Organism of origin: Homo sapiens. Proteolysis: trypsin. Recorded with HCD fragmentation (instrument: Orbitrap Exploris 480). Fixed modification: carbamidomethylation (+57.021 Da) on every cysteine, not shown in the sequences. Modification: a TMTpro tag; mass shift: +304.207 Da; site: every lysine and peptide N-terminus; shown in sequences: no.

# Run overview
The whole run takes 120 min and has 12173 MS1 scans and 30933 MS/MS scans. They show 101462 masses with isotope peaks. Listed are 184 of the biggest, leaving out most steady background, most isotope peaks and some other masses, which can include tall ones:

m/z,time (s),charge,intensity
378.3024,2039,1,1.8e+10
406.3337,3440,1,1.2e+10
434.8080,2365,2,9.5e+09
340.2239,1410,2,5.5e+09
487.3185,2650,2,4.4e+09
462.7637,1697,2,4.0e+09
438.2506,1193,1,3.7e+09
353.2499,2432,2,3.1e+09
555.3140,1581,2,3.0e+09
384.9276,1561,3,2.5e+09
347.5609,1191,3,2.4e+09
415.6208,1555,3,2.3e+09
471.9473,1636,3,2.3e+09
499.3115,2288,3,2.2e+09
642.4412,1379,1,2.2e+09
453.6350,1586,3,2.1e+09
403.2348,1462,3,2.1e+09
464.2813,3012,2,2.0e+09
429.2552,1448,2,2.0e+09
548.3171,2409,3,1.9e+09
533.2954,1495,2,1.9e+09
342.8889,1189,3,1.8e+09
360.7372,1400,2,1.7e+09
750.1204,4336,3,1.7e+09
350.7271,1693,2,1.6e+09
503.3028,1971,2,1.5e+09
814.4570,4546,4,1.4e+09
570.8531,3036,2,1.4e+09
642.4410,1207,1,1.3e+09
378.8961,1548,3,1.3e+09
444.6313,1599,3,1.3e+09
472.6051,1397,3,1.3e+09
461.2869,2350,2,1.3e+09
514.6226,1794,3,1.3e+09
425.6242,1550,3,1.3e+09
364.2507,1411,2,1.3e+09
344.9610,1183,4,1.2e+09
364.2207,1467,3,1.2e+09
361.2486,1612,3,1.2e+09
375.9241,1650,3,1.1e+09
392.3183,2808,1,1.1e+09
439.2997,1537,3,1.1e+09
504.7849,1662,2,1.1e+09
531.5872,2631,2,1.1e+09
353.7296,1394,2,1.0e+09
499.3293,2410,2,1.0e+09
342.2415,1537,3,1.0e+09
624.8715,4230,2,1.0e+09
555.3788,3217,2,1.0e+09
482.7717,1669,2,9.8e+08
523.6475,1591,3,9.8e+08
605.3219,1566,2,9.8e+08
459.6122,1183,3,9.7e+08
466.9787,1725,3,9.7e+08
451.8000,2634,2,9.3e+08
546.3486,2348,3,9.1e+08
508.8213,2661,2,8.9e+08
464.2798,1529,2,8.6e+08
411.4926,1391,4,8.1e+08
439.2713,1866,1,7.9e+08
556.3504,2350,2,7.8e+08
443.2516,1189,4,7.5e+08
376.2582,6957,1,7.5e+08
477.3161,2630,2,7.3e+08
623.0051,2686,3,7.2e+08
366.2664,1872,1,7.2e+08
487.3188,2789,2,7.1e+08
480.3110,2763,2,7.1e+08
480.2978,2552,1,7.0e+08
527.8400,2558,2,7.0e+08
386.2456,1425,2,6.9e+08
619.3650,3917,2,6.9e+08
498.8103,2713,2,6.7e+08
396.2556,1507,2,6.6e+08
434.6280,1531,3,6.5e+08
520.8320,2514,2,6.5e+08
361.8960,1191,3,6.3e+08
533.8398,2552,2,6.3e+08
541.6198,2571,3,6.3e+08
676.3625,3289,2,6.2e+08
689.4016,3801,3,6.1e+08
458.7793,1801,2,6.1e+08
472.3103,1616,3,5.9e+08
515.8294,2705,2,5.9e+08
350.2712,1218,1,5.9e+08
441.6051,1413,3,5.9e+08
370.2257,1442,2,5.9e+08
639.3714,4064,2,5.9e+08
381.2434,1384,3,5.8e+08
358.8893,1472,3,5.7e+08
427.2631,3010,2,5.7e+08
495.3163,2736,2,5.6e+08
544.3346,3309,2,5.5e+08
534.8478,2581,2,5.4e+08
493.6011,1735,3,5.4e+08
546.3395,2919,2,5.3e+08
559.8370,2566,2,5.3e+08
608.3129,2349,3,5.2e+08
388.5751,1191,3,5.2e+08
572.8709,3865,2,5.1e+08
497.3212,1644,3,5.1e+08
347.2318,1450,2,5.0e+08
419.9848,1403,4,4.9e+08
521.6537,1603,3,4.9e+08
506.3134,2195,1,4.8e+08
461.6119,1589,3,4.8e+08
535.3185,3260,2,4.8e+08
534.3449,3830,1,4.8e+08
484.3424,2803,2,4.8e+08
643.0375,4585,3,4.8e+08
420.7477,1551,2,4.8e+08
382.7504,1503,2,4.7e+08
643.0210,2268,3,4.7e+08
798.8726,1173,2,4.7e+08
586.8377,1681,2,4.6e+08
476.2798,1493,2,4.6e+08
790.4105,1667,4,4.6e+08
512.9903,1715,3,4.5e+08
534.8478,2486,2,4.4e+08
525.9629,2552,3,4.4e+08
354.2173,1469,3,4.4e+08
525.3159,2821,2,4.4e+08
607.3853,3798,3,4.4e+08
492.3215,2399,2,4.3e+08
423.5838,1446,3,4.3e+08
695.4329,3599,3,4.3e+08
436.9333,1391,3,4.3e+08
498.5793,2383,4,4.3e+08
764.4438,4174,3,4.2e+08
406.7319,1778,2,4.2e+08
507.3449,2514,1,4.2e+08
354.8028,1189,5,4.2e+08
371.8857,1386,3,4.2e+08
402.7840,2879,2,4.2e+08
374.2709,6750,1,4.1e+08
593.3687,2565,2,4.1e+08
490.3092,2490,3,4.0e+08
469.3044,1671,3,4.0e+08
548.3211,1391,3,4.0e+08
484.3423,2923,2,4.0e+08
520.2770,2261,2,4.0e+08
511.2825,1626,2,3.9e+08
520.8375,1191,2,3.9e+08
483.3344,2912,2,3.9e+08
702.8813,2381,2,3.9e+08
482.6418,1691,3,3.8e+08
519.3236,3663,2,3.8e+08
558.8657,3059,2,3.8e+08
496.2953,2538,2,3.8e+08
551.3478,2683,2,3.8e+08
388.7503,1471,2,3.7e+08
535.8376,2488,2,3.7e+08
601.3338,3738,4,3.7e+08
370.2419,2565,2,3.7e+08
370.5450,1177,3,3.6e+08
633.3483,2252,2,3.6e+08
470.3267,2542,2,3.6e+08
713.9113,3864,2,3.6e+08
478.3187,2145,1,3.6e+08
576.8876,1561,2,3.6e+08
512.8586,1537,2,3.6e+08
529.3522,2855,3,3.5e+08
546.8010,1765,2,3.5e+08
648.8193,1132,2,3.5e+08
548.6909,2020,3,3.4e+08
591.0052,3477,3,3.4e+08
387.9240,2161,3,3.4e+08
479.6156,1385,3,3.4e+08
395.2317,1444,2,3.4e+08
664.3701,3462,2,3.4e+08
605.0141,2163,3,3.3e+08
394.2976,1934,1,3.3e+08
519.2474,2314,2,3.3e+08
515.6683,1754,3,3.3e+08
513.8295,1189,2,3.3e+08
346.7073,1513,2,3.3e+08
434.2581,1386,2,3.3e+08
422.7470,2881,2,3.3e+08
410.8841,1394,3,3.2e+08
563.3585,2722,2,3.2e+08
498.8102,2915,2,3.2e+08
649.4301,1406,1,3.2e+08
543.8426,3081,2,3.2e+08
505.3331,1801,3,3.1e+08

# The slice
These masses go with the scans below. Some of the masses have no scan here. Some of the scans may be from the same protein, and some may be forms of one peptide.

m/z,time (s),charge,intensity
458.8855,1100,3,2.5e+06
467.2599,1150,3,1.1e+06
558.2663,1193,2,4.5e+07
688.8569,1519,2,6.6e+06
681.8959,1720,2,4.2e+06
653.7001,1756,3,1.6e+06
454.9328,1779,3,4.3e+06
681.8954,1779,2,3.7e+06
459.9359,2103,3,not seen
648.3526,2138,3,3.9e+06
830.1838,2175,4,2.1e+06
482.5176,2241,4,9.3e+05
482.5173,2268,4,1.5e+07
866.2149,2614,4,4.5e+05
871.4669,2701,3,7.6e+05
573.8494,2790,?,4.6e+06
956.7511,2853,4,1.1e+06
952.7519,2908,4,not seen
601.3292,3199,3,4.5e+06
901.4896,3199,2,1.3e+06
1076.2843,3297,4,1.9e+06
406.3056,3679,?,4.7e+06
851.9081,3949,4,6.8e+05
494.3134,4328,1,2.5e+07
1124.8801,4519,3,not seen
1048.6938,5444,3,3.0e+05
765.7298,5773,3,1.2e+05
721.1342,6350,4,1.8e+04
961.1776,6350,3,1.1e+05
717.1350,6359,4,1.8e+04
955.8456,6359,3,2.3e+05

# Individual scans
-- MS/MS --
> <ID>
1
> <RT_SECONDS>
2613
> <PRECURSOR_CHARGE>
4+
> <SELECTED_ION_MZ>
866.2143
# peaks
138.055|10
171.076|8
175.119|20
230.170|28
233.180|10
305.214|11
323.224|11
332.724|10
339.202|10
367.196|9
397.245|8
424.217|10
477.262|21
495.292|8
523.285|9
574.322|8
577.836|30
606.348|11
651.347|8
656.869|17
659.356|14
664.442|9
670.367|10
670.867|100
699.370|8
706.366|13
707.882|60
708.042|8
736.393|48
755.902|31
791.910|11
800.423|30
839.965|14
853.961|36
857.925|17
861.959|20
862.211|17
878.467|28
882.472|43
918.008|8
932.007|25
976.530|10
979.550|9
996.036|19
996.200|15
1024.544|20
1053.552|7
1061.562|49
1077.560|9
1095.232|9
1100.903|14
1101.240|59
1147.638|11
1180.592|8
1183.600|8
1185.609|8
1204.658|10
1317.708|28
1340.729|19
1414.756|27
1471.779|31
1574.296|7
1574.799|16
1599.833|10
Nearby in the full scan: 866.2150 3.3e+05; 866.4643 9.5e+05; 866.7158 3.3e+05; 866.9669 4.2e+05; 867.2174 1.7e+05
Sequences that fit: not identified

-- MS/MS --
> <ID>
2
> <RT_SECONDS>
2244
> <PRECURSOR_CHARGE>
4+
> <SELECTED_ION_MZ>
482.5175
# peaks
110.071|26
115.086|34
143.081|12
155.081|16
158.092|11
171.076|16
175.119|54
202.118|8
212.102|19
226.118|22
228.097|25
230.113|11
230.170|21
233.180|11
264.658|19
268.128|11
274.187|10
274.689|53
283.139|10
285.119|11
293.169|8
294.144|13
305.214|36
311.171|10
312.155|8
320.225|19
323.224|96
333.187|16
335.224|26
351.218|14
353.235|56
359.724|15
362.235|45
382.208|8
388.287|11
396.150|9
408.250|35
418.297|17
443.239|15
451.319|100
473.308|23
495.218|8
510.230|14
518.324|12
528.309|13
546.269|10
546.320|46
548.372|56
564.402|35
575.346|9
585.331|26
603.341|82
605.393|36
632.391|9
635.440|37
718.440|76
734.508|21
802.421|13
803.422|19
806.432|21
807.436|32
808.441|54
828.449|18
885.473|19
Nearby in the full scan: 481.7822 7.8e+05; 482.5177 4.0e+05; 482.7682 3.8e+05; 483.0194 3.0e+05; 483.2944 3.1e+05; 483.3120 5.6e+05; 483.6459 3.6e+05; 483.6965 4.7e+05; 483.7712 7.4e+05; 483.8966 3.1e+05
Sequences that fit:
#1 GPSGPQGP(ox)GGPP(ox)GPK - moderate, 70%
Peak annotations: 212.102 [internal GGP] | 228.097 [internal GP(ox)G] | 268.128 [internal GPP(ox)] | 274.689 [y2++] | 283.139 [internal GPQ] | 285.119 [internal GP(ox)GG] | 305.214 [cleaved tag] | 359.724 [y4++] | 362.235 [b1] | 408.250 [y5++] | 451.319 [y1] | 495.218 [internal P(ox)GGPP(ox)G] | 510.230 [internal PQGP(ox)GG] | 518.324 [a3] | 528.309 [b3-H2O] | 546.320 [b3] | 548.372 [y2] | 575.346 [a4] | 585.331 [b4-H2O] | 603.341 [b4] | 605.393 [y3] | 718.440 [y4] | 828.449 [b6] | 885.473 [b7]

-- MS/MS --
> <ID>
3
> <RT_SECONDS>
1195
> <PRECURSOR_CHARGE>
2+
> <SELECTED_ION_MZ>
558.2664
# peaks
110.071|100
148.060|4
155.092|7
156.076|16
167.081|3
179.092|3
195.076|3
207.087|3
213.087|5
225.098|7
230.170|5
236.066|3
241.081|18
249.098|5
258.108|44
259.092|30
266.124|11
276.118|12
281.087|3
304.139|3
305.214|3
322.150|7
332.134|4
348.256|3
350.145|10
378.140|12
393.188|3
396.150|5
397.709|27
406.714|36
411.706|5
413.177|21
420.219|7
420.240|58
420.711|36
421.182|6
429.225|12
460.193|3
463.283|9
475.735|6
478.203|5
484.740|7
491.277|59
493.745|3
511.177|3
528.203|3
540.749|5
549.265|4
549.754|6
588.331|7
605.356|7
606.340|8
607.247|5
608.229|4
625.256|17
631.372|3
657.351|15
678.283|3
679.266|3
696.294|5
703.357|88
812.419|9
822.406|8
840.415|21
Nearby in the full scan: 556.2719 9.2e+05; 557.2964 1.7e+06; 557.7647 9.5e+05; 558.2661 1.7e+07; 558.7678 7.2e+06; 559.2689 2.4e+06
Sequences that fit:
#1 DAPDHQE - very strong, 99%
Peak annotations: 110.071 [Imm-H] | 148.060 [y1] | 213.087 [internal PD] | 258.108 [y2-H2O] | 259.092 [y2-NH3] | 266.124 [internal HQ] | 276.118 [y2] | 305.214 [cleaved tag] | 350.145 [internal PDH] | 396.150 [y3-NH3] | 411.706 [b5-H2O++] | 413.177 [y3] | 420.240 [b1] | 420.711 [b5++] | 421.182 [internal APDH] | 463.283 [a2] | 475.735 [b6-H2O++] | 478.203 [internal PDHQ] | 484.740 [b6++] | 491.277 [b2] | 511.177 [y4-NH3] | 528.203 [y4] | 549.265 [prec-H2O++] | 549.754 [prec-NH3++] | 588.331 [b3] | 607.247 [y5-H2O] | 608.229 [y5-NH3] | 625.256 [y5] | 678.283 [y6-H2O] | 679.266 [y6-NH3] | 696.294 [y6] | 703.357 [b4] | 812.419 [a5] | 822.406 [b5-H2O] | 840.415 [b5]

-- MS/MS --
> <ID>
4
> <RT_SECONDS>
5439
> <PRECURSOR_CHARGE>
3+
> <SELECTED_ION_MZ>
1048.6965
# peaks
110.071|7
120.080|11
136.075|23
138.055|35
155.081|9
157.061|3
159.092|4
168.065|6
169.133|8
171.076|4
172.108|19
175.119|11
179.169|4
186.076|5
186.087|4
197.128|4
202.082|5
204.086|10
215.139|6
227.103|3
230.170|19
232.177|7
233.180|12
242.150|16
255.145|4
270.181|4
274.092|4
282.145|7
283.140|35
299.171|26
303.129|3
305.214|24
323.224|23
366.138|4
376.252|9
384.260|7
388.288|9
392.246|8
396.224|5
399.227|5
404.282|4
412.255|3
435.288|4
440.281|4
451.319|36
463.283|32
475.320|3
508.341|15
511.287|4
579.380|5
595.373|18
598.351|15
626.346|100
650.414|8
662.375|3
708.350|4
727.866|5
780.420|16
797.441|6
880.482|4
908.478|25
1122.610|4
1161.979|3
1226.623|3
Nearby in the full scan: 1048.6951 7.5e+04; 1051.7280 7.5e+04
Sequences that fit: unknown

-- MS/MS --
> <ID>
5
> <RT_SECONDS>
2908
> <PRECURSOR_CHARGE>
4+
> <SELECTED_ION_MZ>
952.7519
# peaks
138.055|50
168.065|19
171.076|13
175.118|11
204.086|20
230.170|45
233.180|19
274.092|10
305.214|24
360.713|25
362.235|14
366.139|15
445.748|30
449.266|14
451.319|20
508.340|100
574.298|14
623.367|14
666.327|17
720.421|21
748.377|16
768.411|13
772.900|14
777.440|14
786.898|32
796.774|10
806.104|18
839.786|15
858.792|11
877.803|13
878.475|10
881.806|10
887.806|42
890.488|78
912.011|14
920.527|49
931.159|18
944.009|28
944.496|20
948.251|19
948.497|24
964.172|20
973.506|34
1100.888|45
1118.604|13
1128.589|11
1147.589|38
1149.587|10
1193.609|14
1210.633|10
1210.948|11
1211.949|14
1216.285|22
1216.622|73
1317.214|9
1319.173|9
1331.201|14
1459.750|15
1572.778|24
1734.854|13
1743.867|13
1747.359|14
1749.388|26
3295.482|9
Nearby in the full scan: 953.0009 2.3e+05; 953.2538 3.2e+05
Sequences that fit:
#1 GSP(ox)GEAGRP(ox)GEAGLP(ox)GAKGLTGSP(ox)GSP(ox)GPDGK - moderate, 70%
Peak annotations: 171.076 [internal P(ox)G] | 305.214 [cleaved tag] | 360.713 [y4++] | 362.235 [b1] | 445.748 [y6++] | 449.266 [b2] | 451.319 [y1] | 508.340 [y2] | 574.298 [y9++] | 623.367 [y3] | 666.327 [b11++] | 720.421 [y4] | 748.377 [b5] | 768.411 [b19+++] | 772.900 [y14-H2O++] | 777.440 [y5] | 786.898 [b14++] | 806.104 [b20+++] | 839.786 [b21+++] | 858.792 [b22+++] | 887.806 [b23+++] | 890.488 [y6] | 944.496 [b25+++] | 948.251 [prec-H2O++++] | 948.497 [prec-NH3++++] | 973.506 [b26+++] | 1100.888 [b30+++] | 1118.604 [y18++] | 1147.589 [y9] | 1149.587 [y31+++] | 1331.201 [b23++] | 1459.750 [b26++] | 1572.778 [b14]

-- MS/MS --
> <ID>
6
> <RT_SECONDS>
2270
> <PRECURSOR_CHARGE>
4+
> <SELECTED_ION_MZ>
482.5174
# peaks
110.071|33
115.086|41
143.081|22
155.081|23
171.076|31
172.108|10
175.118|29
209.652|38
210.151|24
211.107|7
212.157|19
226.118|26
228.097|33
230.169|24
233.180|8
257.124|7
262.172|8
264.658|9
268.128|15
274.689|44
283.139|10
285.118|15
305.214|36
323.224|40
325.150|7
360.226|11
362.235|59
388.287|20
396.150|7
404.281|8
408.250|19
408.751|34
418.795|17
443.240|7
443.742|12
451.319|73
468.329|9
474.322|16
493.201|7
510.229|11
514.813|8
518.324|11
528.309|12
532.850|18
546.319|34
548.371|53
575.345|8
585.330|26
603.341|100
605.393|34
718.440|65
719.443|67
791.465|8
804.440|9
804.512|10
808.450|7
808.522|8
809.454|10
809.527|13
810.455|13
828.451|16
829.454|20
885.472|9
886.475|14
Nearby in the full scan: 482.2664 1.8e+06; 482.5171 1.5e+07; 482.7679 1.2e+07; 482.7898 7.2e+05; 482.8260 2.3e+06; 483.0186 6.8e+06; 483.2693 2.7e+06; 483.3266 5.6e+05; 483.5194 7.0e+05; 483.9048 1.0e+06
Sequences that fit:
#1 GPSGPQGP(ox)GGPP(ox)GPK - moderate, 70%
Peak annotations: 228.097 [internal GP(ox)G] | 268.128 [internal GPP(ox)] | 274.689 [y2++] | 283.139 [internal GPQ] | 285.118 [internal GP(ox)GG] | 305.214 [cleaved tag] | 325.150 [internal P(ox)GGP] | 362.235 [b1] | 408.250 [y5++] | 451.319 [y1] | 510.229 [internal PQGP(ox)GG] | 518.324 [a3] | 528.309 [b3-H2O] | 546.319 [b3] | 548.371 [y2] | 575.345 [a4] | 585.330 [b4-H2O] | 603.341 [b4] | 605.393 [y3] | 718.440 [y4] | 828.451 [b6] | 885.472 [b7]

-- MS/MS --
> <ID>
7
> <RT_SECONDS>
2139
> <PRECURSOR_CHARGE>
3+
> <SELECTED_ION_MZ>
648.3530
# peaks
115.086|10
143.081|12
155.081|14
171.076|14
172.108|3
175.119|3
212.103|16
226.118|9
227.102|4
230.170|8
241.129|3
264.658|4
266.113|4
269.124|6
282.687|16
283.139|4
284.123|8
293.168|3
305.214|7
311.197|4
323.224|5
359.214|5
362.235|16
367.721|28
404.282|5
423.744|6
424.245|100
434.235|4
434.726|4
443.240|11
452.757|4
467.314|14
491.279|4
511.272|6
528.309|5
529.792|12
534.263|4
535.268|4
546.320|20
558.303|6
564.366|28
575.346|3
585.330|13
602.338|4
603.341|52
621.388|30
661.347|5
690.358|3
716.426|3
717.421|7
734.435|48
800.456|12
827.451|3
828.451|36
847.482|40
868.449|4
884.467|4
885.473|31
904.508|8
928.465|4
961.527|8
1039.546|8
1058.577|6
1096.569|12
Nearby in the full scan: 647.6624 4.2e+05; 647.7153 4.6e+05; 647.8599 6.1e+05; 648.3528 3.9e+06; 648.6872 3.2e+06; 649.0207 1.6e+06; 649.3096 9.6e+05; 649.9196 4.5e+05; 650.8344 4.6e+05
Sequences that fit:
#1 GPSGPQGPGGP(ox)P(ox)GP(ox)K - strong, 90%
Peak annotations: 143.081 [internal GP(ox)-CO] | 155.081 [internal GP] | 171.076 [internal GP(ox)] | 212.103 [internal GPG] | 226.118 [internal PQ] | 227.102 [internal P(ox)P(ox)] | 269.124 [internal GPGG] | 282.687 [y2++] | 283.139 [internal GPQ] | 284.123 [internal GP(ox)P(ox)] | 305.214 [cleaved tag] | 311.197 [y3++] | 362.235 [b1] | 367.721 [y4++] | 424.245 [y5++] | 452.757 [y6++] | 528.309 [b3-H2O] | 529.792 [y8++] | 546.320 [b3] | 558.303 [y9++] | 564.366 [y2] | 575.346 [a4] | 585.330 [b4-H2O] | 603.341 [b4] | 621.388 [y3] | 716.426 [y4-H2O] | 734.435 [y4] | 800.456 [a6] | 828.451 [b6] | 847.482 [y5] | 868.449 [b7-NH3] | 885.473 [b7] | 904.508 [y6] | 961.527 [y7] | 1039.546 [b9] | 1058.577 [y8] | 1096.569 [b10]

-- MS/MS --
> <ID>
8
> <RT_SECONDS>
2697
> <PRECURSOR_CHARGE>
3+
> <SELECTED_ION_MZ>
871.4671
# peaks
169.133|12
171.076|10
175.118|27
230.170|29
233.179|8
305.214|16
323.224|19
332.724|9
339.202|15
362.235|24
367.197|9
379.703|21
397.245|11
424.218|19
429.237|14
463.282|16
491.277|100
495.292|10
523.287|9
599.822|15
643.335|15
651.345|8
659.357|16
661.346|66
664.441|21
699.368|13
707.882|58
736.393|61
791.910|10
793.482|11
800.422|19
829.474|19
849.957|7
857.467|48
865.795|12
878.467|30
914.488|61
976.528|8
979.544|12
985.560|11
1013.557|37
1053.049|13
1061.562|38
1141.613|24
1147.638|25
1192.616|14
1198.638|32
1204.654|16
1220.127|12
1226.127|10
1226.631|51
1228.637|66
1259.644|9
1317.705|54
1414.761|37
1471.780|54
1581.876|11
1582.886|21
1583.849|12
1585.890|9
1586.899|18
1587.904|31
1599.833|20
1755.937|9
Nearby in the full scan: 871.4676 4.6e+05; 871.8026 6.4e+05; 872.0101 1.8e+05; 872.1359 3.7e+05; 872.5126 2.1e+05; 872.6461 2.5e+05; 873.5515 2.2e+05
Sequences that fit:
#1 GEP(ox)GPVGVQGPP(ox)GPAGEEGKR - moderate, 75%
Peak annotations: 171.076 [internal P(ox)G] | 175.118 [y1] | 305.214 [cleaved tag] | 332.724 [y3++] | 362.235 [b1] | 367.197 [internal P(ox)GPV] | 397.245 [y4++] | 424.218 [internal P(ox)GPVG] | 463.282 [a2] | 491.277 [b2] | 523.287 [internal P(ox)GPVGV] | 643.335 [b4-H2O] | 659.357 [y10++] | 661.346 [b4] | 664.441 [y3] | 699.368 [y11-NH3++] | 707.882 [y11++] | 736.393 [y12++] | 791.910 [y13-NH3++] | 793.482 [y4] | 800.422 [y13++] | 829.474 [a6] | 849.957 [y14++] | 857.467 [b6] | 865.795 [prec-NH3+++] | 878.467 [y15++] | 914.488 [b7] | 976.528 [y17++] | 979.544 [y6] | 985.560 [a8] | 1013.557 [b8] | 1053.049 [y19-NH3++] | 1061.562 [y19++] | 1141.613 [b9] | 1147.638 [y8] | 1198.638 [b10] | 1204.654 [y9] | 1317.705 [y10] | 1414.761 [y11] | 1471.780 [y12] | 1599.833 [y13] | 1755.937 [y15]

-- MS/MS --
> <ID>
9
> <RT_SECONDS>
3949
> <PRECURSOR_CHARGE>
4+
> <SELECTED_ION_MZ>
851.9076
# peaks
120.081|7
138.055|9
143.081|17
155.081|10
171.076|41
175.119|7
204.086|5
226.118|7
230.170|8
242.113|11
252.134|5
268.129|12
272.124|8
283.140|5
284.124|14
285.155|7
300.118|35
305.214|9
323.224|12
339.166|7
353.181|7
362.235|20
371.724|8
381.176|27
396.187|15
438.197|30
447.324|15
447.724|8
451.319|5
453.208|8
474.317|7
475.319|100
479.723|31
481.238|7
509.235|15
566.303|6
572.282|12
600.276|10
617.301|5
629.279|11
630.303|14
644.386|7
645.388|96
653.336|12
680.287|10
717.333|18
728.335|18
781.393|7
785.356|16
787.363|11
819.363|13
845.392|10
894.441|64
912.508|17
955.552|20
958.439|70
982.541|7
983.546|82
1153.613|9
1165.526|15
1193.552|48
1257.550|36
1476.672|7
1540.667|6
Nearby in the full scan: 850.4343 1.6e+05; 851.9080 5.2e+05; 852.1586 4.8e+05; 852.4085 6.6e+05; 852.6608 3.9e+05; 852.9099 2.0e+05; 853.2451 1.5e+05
Sequences that fit:
#1 GLP(ox)GPP(ox)GAP(ox)GPQGFQGPPGEP(ox)GEP(ox)GASGPM(ox)GPR - very weak, 30%
Peak annotations: 120.081 [Imm-F] | 143.081 [internal P(ox)G-CO] | 155.081 [internal GP] | 171.076 [internal P(ox)G] | 175.119 [y1] | 226.118 [internal PQ] | 242.113 [internal P(ox)GA] | 252.134 [internal GPP] | 268.129 [internal P(ox)GP] | 283.140 [internal GPQ] | 284.124 [internal PGE] | 300.118 [internal GEP(ox)] | 305.214 [cleaved tag] | 339.166 [internal PP(ox)GA] | 362.235 [b1] | 381.176 [internal P(ox)GPP(ox)] | 396.187 [internal P(ox)GPQ] | 438.197 [internal P(ox)GPP(ox)G] | 447.324 [a2] | 447.724 [y10-CH4SO++] | 453.208 [internal P(ox)GPQG] | 475.319 [b2] | 479.723 [y10++] | 509.235 [internal P(ox)GPP(ox)GA] | 566.303 [y6-CH4SO] | 600.276 [internal P(ox)GPQGF] | 629.279 [y13++] | 630.303 [y6] | 645.388 [b4] | 653.336 [y7-CH4SO] | 717.333 [y7] | 781.393 [y9-CH4SO] | 787.363 [y17-CH4SO++] | 819.363 [y17++] | 845.392 [y9] | 894.441 [y10-CH4SO] | 912.508 [b7] | 955.552 [a8] | 958.439 [y10] | 983.546 [b8] | 1153.613 [b10] | 1193.552 [y13-CH4SO] | 1257.550 [y13] | 1476.672 [y16-CH4SO] | 1540.667 [y16]

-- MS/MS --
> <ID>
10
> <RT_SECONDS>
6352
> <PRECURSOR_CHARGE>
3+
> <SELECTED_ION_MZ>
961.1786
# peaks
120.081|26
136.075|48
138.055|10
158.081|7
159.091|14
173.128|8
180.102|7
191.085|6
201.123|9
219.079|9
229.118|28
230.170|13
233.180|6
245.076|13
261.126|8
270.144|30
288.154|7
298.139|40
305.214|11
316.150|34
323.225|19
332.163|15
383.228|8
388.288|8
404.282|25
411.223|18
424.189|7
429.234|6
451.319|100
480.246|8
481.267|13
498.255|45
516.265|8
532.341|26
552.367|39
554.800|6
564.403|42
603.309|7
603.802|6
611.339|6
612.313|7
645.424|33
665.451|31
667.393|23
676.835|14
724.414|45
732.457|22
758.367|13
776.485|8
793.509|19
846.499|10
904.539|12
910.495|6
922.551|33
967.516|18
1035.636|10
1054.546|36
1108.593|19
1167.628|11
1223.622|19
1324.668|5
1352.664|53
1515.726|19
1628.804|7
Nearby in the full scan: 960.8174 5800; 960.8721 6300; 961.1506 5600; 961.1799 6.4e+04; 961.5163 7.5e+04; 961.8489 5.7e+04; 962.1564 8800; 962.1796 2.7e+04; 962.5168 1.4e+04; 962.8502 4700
Sequences that fit:
#1 VQLSNDFDEYIM(ox)AIEQTIK - very strong, 99%
Peak annotations: 120.081 [Imm-F] | 136.075 [Imm-Y] | 173.128 [internal LS-CO] | 191.085 [internal M(ox)A-CO] | 201.123 [internal LS] | 219.079 [internal M(ox)A] | 245.076 [internal DE] | 261.126 [internal IM(ox)] | 305.214 [cleaved tag] | 332.163 [internal IM(ox)A] | 404.282 [b1] | 424.189 [internal YIM(ox)] | 451.319 [y1] | 532.341 [b2] | 564.403 [y2] | 645.424 [b3] | 665.451 [y3] | 732.457 [b4] | 776.485 [y4-NH3] | 793.509 [y4] | 846.499 [b5] | 904.539 [y5-H2O] | 922.551 [y5] | 1035.636 [y6] | 1108.593 [b7] | 1223.622 [b8] | 1324.668 [a9] | 1352.664 [b9] | 1515.726 [b10] | 1628.804 [b11]

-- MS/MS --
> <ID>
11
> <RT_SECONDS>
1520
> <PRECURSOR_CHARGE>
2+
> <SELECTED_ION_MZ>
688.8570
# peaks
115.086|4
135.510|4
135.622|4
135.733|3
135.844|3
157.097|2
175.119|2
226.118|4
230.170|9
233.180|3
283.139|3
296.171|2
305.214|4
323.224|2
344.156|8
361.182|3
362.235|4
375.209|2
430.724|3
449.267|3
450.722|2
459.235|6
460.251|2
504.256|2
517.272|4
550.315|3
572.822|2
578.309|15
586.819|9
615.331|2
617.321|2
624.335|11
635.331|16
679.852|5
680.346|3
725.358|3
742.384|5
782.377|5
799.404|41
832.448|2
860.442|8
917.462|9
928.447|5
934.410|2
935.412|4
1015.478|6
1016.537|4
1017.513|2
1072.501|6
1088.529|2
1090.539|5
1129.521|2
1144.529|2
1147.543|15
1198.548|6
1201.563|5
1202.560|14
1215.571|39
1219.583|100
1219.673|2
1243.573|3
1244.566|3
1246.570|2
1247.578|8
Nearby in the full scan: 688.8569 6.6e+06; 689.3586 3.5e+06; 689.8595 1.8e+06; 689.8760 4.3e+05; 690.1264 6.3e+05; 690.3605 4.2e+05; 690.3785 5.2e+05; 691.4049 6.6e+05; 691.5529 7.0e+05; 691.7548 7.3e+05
Sequences that fit:
#1 GSEGPQGVRGE - very strong, 99%
Peak annotations: 283.139 [internal GPQ] | 305.214 [cleaved tag] | 344.156 [y3-NH3] | 361.182 [y3] | 362.235 [b1] | 449.267 [b2] | 460.251 [y4] | 517.272 [y5] | 550.315 [a3] | 578.309 [b3] | 586.819 [b9++] | 615.331 [b10++] | 617.321 [b4-H2O] | 635.331 [b4] | 679.852 [prec-H2O++] | 680.346 [prec-NH3++] | 725.358 [y7-NH3] | 742.384 [y7] | 782.377 [y8-NH3] | 799.404 [y8] | 832.448 [a6] | 860.442 [b6] | 917.462 [b7] | 928.447 [y9] | 1015.478 [y10] | 1016.537 [b8]

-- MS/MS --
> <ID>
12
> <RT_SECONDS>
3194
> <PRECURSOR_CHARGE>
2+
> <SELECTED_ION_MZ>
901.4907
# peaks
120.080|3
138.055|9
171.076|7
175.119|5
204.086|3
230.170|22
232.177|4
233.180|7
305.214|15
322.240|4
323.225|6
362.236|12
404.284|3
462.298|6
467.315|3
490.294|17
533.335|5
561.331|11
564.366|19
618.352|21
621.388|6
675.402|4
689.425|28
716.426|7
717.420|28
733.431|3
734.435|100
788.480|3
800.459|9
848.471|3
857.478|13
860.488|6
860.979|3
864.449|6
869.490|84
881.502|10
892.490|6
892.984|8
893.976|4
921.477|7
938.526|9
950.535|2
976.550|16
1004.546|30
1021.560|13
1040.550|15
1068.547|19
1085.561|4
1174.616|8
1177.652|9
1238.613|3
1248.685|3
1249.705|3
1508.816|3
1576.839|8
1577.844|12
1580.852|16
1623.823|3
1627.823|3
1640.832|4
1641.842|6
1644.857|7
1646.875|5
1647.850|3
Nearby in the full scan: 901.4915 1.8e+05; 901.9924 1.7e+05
Sequences that fit:
#1 GQAGVM(ox)GFP(ox)GP(ox)K - strong, 90%
Peak annotations: 120.080 [Imm-F] | 171.076 [internal P(ox)G] | 305.214 [cleaved tag] | 362.236 [b1] | 462.298 [a2] | 490.294 [b2] | 533.335 [a3] | 561.331 [b3] | 564.366 [y2] | 618.352 [b4] | 621.388 [y3] | 689.425 [a5] | 716.426 [y4-H2O] | 717.420 [b5] | 734.435 [y4] | 800.459 [b6-CH4SO] | 857.478 [b7-CH4SO] | 864.449 [b6] | 869.490 [prec-CH4SO++] | 881.502 [y5] | 892.490 [prec-H2O++] | 892.984 [prec-NH3++] | 921.477 [b7] | 938.526 [y6] | 1004.546 [b8-CH4SO] | 1021.560 [y7-CH4SO] | 1040.550 [a8] | 1068.547 [b8] | 1085.561 [y7] | 1174.616 [b10-CH4SO] | 1177.652 [y9-CH4SO] | 1238.613 [b10] | 1248.685 [y10-CH4SO]

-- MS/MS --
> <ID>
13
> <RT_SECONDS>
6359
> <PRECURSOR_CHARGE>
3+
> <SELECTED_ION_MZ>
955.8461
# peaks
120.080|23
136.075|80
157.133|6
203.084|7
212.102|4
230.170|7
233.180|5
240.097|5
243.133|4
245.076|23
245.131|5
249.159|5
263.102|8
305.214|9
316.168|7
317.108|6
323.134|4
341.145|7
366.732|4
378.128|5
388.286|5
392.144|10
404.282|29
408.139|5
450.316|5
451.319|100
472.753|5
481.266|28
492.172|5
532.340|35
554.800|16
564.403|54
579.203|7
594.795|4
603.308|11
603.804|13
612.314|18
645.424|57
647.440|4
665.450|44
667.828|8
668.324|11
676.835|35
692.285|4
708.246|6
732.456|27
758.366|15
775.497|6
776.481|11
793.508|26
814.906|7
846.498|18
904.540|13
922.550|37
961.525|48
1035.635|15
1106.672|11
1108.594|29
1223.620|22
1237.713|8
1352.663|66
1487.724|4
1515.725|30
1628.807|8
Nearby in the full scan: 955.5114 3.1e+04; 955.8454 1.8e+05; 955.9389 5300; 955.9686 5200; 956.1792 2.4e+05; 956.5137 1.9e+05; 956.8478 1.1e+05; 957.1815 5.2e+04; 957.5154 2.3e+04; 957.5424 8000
Relative to scan 10, this peptide measures about 16.00 Da lighter. The peaks in common include scan 10's b10, b11, y1, y2, y3, y4, y5 and y6.
Sequences that fit:
#1 VQLSNDFDEYIMAIEQTIK - very strong, 99%
Peak annotations: 120.080 [Imm-F] | 136.075 [Imm-Y] | 203.084 [internal MA] | 243.133 [internal IE] | 245.076 [internal DE] | 245.131 [internal IM] | 263.102 [internal DF] | 305.214 [cleaved tag] | 316.168 [internal IMA] | 317.108 [internal SND] | 378.128 [internal DFD] | 392.144 [internal FDE] | 404.282 [b1] | 408.139 [internal DEY] | 451.319 [y1] | 492.172 [internal NDFD] | 532.340 [b2] | 564.403 [y2] | 645.424 [b3] | 647.440 [y3-H2O] | 665.450 [y3] | 732.456 [b4] | 775.497 [y4-H2O] | 776.481 [y4-NH3] | 793.508 [y4] | 846.498 [b5] | 904.540 [y5-H2O] | 922.550 [y5] | 961.525 [b6] | 1035.635 [y6] | 1106.672 [y7] | 1108.594 [b7] | 1223.620 [b8] | 1237.713 [y8] | 1352.663 [b9] | 1487.724 [a10] | 1515.725 [b10] | 1628.807 [b11]

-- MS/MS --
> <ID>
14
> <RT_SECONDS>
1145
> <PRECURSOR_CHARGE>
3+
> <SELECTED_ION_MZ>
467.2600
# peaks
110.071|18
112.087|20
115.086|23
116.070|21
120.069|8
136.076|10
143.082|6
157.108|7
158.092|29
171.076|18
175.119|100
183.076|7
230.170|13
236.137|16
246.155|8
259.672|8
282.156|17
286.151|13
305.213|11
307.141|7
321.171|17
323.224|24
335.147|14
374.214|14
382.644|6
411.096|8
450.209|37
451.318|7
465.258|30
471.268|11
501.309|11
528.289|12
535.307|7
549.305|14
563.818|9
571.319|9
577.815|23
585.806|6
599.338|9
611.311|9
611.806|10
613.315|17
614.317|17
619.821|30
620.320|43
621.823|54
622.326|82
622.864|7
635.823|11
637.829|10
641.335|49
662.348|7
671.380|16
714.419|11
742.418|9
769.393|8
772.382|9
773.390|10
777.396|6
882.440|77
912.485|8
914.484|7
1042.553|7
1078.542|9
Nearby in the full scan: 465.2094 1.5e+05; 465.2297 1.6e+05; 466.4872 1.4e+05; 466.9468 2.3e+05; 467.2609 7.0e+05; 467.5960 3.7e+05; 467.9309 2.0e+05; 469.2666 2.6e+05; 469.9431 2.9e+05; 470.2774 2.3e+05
Sequences that fit:
#1 GRP(ox)GAP(ox)GPAGAR - strong, 90%
Peak annotations: 112.087 [Imm-R-NH3] | 143.082 [internal P(ox)G-CO] | 157.108 [y1-H2O] | 158.092 [y1-NH3] | 171.076 [internal P(ox)G] | 175.119 [y1] | 236.137 [y5++] | 246.155 [y2] | 259.672 [b2++] | 286.151 [y3-NH3] | 305.213 [cleaved tag] | 321.171 [y7++] | 374.214 [y4] | 465.258 [b7++] | 471.268 [y5] | 501.309 [b2-NH3] | 528.289 [y6] | 549.305 [b9++] | 577.815 [b10++] | 641.335 [y7] | 671.380 [b4-NH3] | 742.418 [b5-NH3] | 769.393 [y9] | 882.440 [y10] | 912.485 [b7-NH3]

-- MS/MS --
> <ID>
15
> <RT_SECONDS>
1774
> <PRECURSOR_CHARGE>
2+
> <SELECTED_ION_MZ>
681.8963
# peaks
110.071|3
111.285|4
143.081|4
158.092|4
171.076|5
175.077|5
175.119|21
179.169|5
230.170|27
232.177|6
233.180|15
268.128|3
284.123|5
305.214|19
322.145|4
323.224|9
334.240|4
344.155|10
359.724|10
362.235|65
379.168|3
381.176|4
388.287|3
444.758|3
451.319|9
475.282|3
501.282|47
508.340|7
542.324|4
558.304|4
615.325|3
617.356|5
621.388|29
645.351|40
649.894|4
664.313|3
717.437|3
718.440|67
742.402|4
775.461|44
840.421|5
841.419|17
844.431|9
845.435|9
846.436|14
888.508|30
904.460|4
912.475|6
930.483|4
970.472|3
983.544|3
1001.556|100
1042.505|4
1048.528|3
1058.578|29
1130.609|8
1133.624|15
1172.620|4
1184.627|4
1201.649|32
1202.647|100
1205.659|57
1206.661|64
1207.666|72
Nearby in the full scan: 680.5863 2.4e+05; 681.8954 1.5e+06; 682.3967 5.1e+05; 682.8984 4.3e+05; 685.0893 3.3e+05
Sequences that fit:
#1 GP(ox)P(ox)GPP(ox)GK - strong, 90%
Peak annotations: 143.081 [internal P(ox)G-CO] | 171.076 [internal P(ox)G] | 268.128 [internal P(ox)GP] | 284.123 [internal P(ox)P(ox)G] | 305.214 [cleaved tag] | 334.240 [a1] | 359.724 [y4++] | 362.235 [b1] | 381.176 [internal P(ox)P(ox)GP] | 444.758 [y6++] | 451.319 [y1] | 475.282 [b2] | 501.282 [y7++] | 508.340 [y2] | 617.356 [a4] | 621.388 [y3] | 645.351 [b4] | 718.440 [y4] | 742.402 [b5] | 775.461 [y5] | 888.508 [y6] | 912.475 [b7] | 1001.556 [y7]

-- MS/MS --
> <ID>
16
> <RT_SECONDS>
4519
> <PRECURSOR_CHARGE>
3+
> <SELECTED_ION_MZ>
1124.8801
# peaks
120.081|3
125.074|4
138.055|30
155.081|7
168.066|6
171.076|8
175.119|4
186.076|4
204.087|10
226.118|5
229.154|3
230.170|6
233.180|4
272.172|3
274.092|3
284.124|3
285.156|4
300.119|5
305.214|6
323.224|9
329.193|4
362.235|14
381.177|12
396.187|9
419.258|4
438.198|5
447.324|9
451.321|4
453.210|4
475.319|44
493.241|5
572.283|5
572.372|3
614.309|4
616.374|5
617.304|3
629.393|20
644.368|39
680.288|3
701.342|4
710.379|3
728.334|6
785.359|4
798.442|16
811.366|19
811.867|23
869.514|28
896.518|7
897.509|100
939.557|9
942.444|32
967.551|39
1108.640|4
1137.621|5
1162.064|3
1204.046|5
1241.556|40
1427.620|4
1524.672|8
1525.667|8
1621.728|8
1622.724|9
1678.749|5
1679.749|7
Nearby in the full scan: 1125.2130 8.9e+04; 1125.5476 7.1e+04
Sequences that fit:
#1 GLPGPP(ox)GAP(ox)GPQGFQGPPGEP(ox)GEP(ox)GASGPMGPR - moderate, 70%
Peak annotations: 120.081 [Imm-F] | 175.119 [y1] | 272.172 [y2] | 284.124 [internal PGE] | 300.119 [internal GEP(ox)] | 305.214 [cleaved tag] | 329.193 [y3] | 362.235 [b1] | 381.177 [internal PPGE] | 396.187 [internal P(ox)GPQ] | 447.324 [a2] | 453.210 [internal P(ox)GPQG] | 475.319 [b2] | 493.241 [internal PGPP(ox)GA] | 572.372 [b3] | 614.309 [y6] | 629.393 [b4] | 701.342 [y7] | 811.366 [y17++] | 811.867 [y17++ M+1] | 896.518 [b7] | 939.557 [a8] | 942.444 [y10] | 967.551 [b8] | 1137.621 [b10] | 1241.556 [y13] | 1427.620 [y15] | 1524.672 [y16] | 1525.667 [y16 M+1] | 1621.728 [y17] | 1622.724 [y17 M+1] | 1678.749 [y18] | 1679.749 [y18 M+1]

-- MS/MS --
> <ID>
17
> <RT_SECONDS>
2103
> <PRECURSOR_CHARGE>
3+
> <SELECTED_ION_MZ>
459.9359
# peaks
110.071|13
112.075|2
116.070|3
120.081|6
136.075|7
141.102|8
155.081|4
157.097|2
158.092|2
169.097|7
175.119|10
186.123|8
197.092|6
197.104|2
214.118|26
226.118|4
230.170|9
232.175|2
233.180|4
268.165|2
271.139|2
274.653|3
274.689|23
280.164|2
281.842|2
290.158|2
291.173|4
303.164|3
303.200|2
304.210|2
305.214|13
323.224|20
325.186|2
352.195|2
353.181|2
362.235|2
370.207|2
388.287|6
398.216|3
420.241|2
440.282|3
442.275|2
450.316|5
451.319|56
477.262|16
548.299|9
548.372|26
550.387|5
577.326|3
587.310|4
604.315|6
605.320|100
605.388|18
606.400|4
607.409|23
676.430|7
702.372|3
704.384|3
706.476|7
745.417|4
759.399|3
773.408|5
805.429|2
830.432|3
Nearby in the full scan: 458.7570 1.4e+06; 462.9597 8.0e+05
Sequences that fit:
#1 GDAGPAGPK - very strong, 99%
Peak annotations: 141.102 [internal PA-CO] | 155.081 [internal GP] | 169.097 [internal PA] | 226.118 [internal AGP] | 274.689 [y2++] | 303.200 [y3++] | 305.214 [cleaved tag] | 362.235 [b1] | 451.319 [y1] | 477.262 [b2] | 548.299 [b3] | 548.372 [y2] | 577.326 [a4] | 587.310 [b4-H2O] | 605.320 [b4] | 605.388 [y3] | 676.430 [y4] | 702.372 [b5] | 745.417 [a6] | 773.408 [b6] | 830.432 [b7]

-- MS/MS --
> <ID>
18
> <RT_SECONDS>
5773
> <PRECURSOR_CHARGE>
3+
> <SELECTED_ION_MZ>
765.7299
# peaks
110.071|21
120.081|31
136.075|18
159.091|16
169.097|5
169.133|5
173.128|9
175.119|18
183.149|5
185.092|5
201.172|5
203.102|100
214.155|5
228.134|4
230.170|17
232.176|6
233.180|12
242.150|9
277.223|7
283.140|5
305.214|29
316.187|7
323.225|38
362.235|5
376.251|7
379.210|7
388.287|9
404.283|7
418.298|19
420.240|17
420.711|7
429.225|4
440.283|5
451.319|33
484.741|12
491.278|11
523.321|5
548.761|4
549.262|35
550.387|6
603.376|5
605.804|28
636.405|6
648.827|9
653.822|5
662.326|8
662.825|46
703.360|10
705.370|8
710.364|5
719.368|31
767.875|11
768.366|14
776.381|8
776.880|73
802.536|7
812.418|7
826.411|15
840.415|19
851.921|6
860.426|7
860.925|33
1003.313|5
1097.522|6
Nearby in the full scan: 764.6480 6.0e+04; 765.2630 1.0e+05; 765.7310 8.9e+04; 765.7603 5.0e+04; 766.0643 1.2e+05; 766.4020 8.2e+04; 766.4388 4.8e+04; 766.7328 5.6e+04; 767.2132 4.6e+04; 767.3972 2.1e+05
Relative to scan 3, the neutral mass is about 1179.65 Da heavier. Shared peaks include that scan's b1, b2, b4, b5, b5++ and b6++.
Sequences that fit:
#1 DAPDHQELNLDVSLQLPS - very strong, 99%
Peak annotations: 110.071 [Imm-H] | 169.097 [internal AP] | 185.092 [y2-H2O] | 203.102 [y2] | 214.155 [internal LQ-CO] | 228.134 [internal LN] | 242.150 [internal LQ] | 305.214 [cleaved tag] | 316.187 [y3] | 420.240 [b1] | 420.711 [b5++] | 484.741 [b6++] | 491.278 [b2] | 549.262 [b7++] | 605.804 [b8++] | 653.822 [b9-H2O++] | 662.825 [b9++] | 703.360 [b4] | 710.364 [b10-H2O++] | 719.368 [b10++] | 767.875 [b11-H2O++] | 768.366 [b11-NH3++] | 776.880 [b11++] | 812.418 [a5] | 826.411 [b12++] | 840.415 [b5] | 860.925 [b13-H2O++] | 1097.522 [b7]

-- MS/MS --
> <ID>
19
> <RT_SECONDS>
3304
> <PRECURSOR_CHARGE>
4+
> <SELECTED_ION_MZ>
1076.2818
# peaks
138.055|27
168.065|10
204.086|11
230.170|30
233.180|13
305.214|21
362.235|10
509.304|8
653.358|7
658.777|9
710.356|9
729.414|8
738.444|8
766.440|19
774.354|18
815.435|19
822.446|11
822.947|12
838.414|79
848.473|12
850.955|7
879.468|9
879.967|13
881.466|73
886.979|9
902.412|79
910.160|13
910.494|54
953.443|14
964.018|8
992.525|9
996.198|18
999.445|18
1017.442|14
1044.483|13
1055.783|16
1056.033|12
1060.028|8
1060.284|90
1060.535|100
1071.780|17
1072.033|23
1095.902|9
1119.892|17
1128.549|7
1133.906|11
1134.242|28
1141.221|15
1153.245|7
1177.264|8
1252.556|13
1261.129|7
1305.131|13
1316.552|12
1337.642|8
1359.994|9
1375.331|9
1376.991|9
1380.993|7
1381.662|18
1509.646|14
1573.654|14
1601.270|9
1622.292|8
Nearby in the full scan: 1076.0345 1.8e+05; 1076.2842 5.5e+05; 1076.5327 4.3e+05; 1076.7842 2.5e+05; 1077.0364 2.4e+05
Sequences that fit: no confident match

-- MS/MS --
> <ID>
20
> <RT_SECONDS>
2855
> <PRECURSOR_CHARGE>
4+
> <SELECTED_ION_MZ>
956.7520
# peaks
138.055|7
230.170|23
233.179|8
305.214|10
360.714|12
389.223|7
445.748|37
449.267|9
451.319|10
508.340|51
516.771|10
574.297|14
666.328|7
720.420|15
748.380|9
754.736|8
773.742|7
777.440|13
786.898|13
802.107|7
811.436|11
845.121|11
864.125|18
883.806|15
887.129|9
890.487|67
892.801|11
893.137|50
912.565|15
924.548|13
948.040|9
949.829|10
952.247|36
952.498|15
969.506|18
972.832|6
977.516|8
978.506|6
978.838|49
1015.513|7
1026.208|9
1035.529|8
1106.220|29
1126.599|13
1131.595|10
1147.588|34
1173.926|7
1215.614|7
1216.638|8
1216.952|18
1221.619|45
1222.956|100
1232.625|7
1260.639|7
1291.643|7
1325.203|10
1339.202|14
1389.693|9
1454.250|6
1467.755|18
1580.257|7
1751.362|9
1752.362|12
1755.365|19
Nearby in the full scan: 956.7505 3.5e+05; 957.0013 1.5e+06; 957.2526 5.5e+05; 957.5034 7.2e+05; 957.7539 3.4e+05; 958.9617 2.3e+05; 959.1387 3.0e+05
Sequences that fit: not identified

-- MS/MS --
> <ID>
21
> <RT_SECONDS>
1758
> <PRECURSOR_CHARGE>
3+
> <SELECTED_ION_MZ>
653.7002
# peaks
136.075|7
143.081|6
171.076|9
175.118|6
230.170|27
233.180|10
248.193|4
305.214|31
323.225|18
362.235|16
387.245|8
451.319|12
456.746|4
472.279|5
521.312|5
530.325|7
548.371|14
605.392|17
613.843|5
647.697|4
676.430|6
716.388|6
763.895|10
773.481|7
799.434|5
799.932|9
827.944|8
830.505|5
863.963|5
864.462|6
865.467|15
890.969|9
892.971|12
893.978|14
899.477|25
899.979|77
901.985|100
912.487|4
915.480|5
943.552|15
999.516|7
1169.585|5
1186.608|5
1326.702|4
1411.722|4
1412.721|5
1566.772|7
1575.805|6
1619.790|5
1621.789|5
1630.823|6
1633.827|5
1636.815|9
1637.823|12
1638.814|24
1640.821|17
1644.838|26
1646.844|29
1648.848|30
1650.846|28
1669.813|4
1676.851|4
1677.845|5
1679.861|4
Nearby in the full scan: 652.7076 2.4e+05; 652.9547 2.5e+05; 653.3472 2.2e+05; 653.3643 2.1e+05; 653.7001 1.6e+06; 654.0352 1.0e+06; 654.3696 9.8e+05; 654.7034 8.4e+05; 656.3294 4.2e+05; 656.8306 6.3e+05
Sequences that fit:
#1 GPAGERGSP(ox)GPAGPK - strong, 90%
Peak annotations: 305.214 [cleaved tag] | 362.235 [b1] | 387.245 [y5++] | 451.319 [y1] | 456.746 [b7-NH3++] | 472.279 [y7++] | 530.325 [b3] | 548.371 [y2] | 605.392 [y3] | 613.843 [y10-NH3++] | 647.697 [prec-H2O+++] | 676.430 [y4] | 716.388 [b5] | 773.481 [y5] | 799.434 [y14++] | 799.932 [y14++ M+1] | 830.505 [y6] | 912.487 [b7-NH3] | 943.552 [y7] | 999.516 [b8-NH3] | 1169.585 [b10-NH3] | 1186.608 [b10] | 1411.722 [b13] | 1412.721 [b13 M+1]

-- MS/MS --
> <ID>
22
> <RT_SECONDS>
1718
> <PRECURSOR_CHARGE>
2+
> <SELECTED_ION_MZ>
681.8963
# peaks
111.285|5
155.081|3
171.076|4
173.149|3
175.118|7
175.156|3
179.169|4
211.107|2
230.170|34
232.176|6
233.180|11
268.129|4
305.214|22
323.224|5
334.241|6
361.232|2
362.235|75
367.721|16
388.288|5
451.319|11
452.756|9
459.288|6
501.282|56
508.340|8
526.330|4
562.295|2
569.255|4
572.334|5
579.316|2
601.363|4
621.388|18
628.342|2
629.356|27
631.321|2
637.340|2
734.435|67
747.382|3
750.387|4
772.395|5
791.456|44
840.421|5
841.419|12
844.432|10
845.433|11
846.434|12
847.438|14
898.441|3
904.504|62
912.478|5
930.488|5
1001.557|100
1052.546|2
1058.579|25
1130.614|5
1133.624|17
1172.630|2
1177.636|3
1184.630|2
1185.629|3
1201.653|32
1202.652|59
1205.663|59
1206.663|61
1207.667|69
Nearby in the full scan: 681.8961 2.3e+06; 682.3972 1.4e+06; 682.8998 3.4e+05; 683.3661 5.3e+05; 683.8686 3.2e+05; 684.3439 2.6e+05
Same precursor as scan 15. A modification may sit on another residue here, which would move the fragments between the two sites. Recurring here: that scan's b1, b7, y1, y2, y3, y7 and y7++.
Sequences that fit:
#1 GPP(ox)GP(ox)P(ox)GK - strong, 90%
Peak annotations: 171.076 [internal P(ox)G] | 211.107 [internal PP(ox)] | 268.129 [internal PP(ox)G] | 305.214 [cleaved tag] | 334.241 [a1] | 362.235 [b1] | 367.721 [y4++] | 451.319 [y1] | 452.756 [y6++] | 459.288 [b2] | 501.282 [y7++] | 508.340 [y2] | 572.334 [b3] | 601.363 [a4] | 621.388 [y3] | 629.356 [b4] | 734.435 [y4] | 791.456 [y5] | 904.504 [y6] | 912.478 [b7] | 1001.557 [y7]

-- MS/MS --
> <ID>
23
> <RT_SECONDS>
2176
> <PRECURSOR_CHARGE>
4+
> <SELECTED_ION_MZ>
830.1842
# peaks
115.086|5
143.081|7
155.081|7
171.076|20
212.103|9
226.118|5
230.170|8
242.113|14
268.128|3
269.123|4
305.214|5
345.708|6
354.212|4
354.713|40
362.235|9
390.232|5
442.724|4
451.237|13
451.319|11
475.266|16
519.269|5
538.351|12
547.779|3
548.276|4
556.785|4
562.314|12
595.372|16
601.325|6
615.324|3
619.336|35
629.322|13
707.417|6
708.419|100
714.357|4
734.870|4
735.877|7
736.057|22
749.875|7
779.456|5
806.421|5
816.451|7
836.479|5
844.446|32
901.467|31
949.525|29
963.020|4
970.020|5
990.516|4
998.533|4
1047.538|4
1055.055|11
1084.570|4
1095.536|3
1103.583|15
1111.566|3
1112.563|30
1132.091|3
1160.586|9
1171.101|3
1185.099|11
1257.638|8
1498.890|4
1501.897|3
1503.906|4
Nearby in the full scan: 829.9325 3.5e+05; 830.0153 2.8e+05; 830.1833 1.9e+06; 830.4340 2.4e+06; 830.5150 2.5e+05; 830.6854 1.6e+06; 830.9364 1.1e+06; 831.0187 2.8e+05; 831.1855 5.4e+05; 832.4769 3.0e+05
Against scan 7, this peptide measures about 1374.67 Da heavier. Shared peaks include scan 7's b1. Moved by the same mass, divided by the ion's charge: that scan's y2++ to 970.020 (y14++ here), y4++ to 1055.055 (y16++ here).
Sequences that fit:
#1 GP(ox)SGPQGPGGPP(ox)GP(ox)KGNSGEP(ox)GAP(ox)GSK - moderate, 70%
Peak annotations: 143.081 [internal P(ox)G-CO] | 155.081 [internal GP] | 171.076 [internal P(ox)G] | 212.103 [internal GPG] | 226.118 [internal PQ] | 242.113 [internal SGP] | 268.128 [internal GPP(ox)] | 269.123 [internal GPGG] | 305.214 [cleaved tag] | 345.708 [y4-H2O++] | 354.713 [y4++] | 362.235 [b1] | 390.232 [y5++] | 451.319 [y1] | 475.266 [y7++] | 538.351 [y2] | 562.314 [b3] | 595.372 [y3] | 601.325 [b4-H2O] | 619.336 [b4] | 708.419 [y4] | 736.057 [y17+++] | 779.456 [y5] | 806.421 [y20+++] | 816.451 [a6] | 836.479 [y6] | 844.446 [b6] | 901.467 [b7] | 949.525 [y7] | 963.020 [b15++] | 970.020 [y14++] | 1055.055 [y16++] | 1084.570 [a10] | 1095.536 [b10-NH3] | 1103.583 [y17++] | 1111.566 [b19-H2O++] | 1112.563 [b10] | 1132.091 [y18++] | 1185.099 [b20++]

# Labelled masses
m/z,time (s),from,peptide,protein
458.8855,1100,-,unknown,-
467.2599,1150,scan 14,GRP(ox)GAP(ox)GPAGAR,COL1A1
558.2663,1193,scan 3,DAPDHQE,C3
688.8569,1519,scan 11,GSEGPQGVRGE,COL1A1
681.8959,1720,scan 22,GPP(ox)GP(ox)P(ox)GK,COL1A1 (or a close relative)
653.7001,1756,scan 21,GPAGERGSP(ox)GPAGPK,COL1A1
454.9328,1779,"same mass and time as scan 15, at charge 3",GP(ox)P(ox)GPP(ox)GK,COL1A1 (or a close relative)
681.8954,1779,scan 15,GP(ox)P(ox)GPP(ox)GK,COL1A1 (or a close relative)
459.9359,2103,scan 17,GDAGPAGPK,COL1A1
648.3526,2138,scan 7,GPSGPQGPGGP(ox)P(ox)GP(ox)K,COL1A1
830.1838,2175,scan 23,GP(ox)SGPQGPGGPP(ox)GP(ox)KGNSGEP(ox)GAP(ox)GSK (uncertain),"COL1A1, if the peptide is right"
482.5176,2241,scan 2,GPSGPQGP(ox)GGPP(ox)GPK (uncertain),"COL1A1, if the peptide is right"
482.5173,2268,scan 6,GPSGPQGP(ox)GGPP(ox)GPK (uncertain),"COL1A1, if the peptide is right"
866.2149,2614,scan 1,unknown,-
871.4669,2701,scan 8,GEP(ox)GPVGVQGPP(ox)GPAGEEGKR (uncertain),"COL1A1, if the peptide is right"
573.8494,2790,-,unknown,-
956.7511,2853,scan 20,unknown,-
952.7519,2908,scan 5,GSP(ox)GEAGRP(ox)GEAGLP(ox)GAKGLTGSP(ox)GSP(ox)GPDGK (uncertain),"COL1A1, if the peptide is right"
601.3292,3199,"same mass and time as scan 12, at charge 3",GQAGVM(ox)GFP(ox)GP(ox)K,COL1A1
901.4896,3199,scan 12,GQAGVM(ox)GFP(ox)GP(ox)K,COL1A1
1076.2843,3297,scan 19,unknown,-
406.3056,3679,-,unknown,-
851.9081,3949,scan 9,GLP(ox)GPP(ox)GAP(ox)GPQGFQGPPGEP(ox)GEP(ox)GASGPM(ox)GPR (only a guess),"COL1A1, if the peptide is right"
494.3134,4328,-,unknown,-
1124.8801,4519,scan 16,GLPGPP(ox)GAP(ox)GPQGFQGPPGEP(ox)GEP(ox)GASGPMGPR (uncertain),"COL1A1, if the peptide is right"
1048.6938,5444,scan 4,unknown,-
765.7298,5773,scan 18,DAPDHQELNLDVSLQLPS,C3
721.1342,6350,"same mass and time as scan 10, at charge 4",VQLSNDFDEYIM(ox)AIEQTIK,C3
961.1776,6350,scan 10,VQLSNDFDEYIM(ox)AIEQTIK,C3
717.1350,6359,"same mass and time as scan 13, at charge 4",VQLSNDFDEYIMAIEQTIK,C3
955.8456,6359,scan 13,VQLSNDFDEYIMAIEQTIK,C3

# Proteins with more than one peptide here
- Scans 3, 10, 13 and 18: 3 peptides of Complement C3 (C3, P01024). These scans cover residues 1285-1302 and 1552-1570 of its 1663 residues.
- Scans 7, 11, 12, 14, 15, 17, 21 and 22: 7 peptides of Collagen alpha-1(I) chain (COL1A1, P02452). These scans cover residues 221-228, 278-286, 311-322, 362-372, 416-430, 506-520 and 575-586 of its 1464 residues. 1 of the peptides could also come from a close relative. Scans 2, 5, 6, 8, 9, 16 and 23 may belong here too.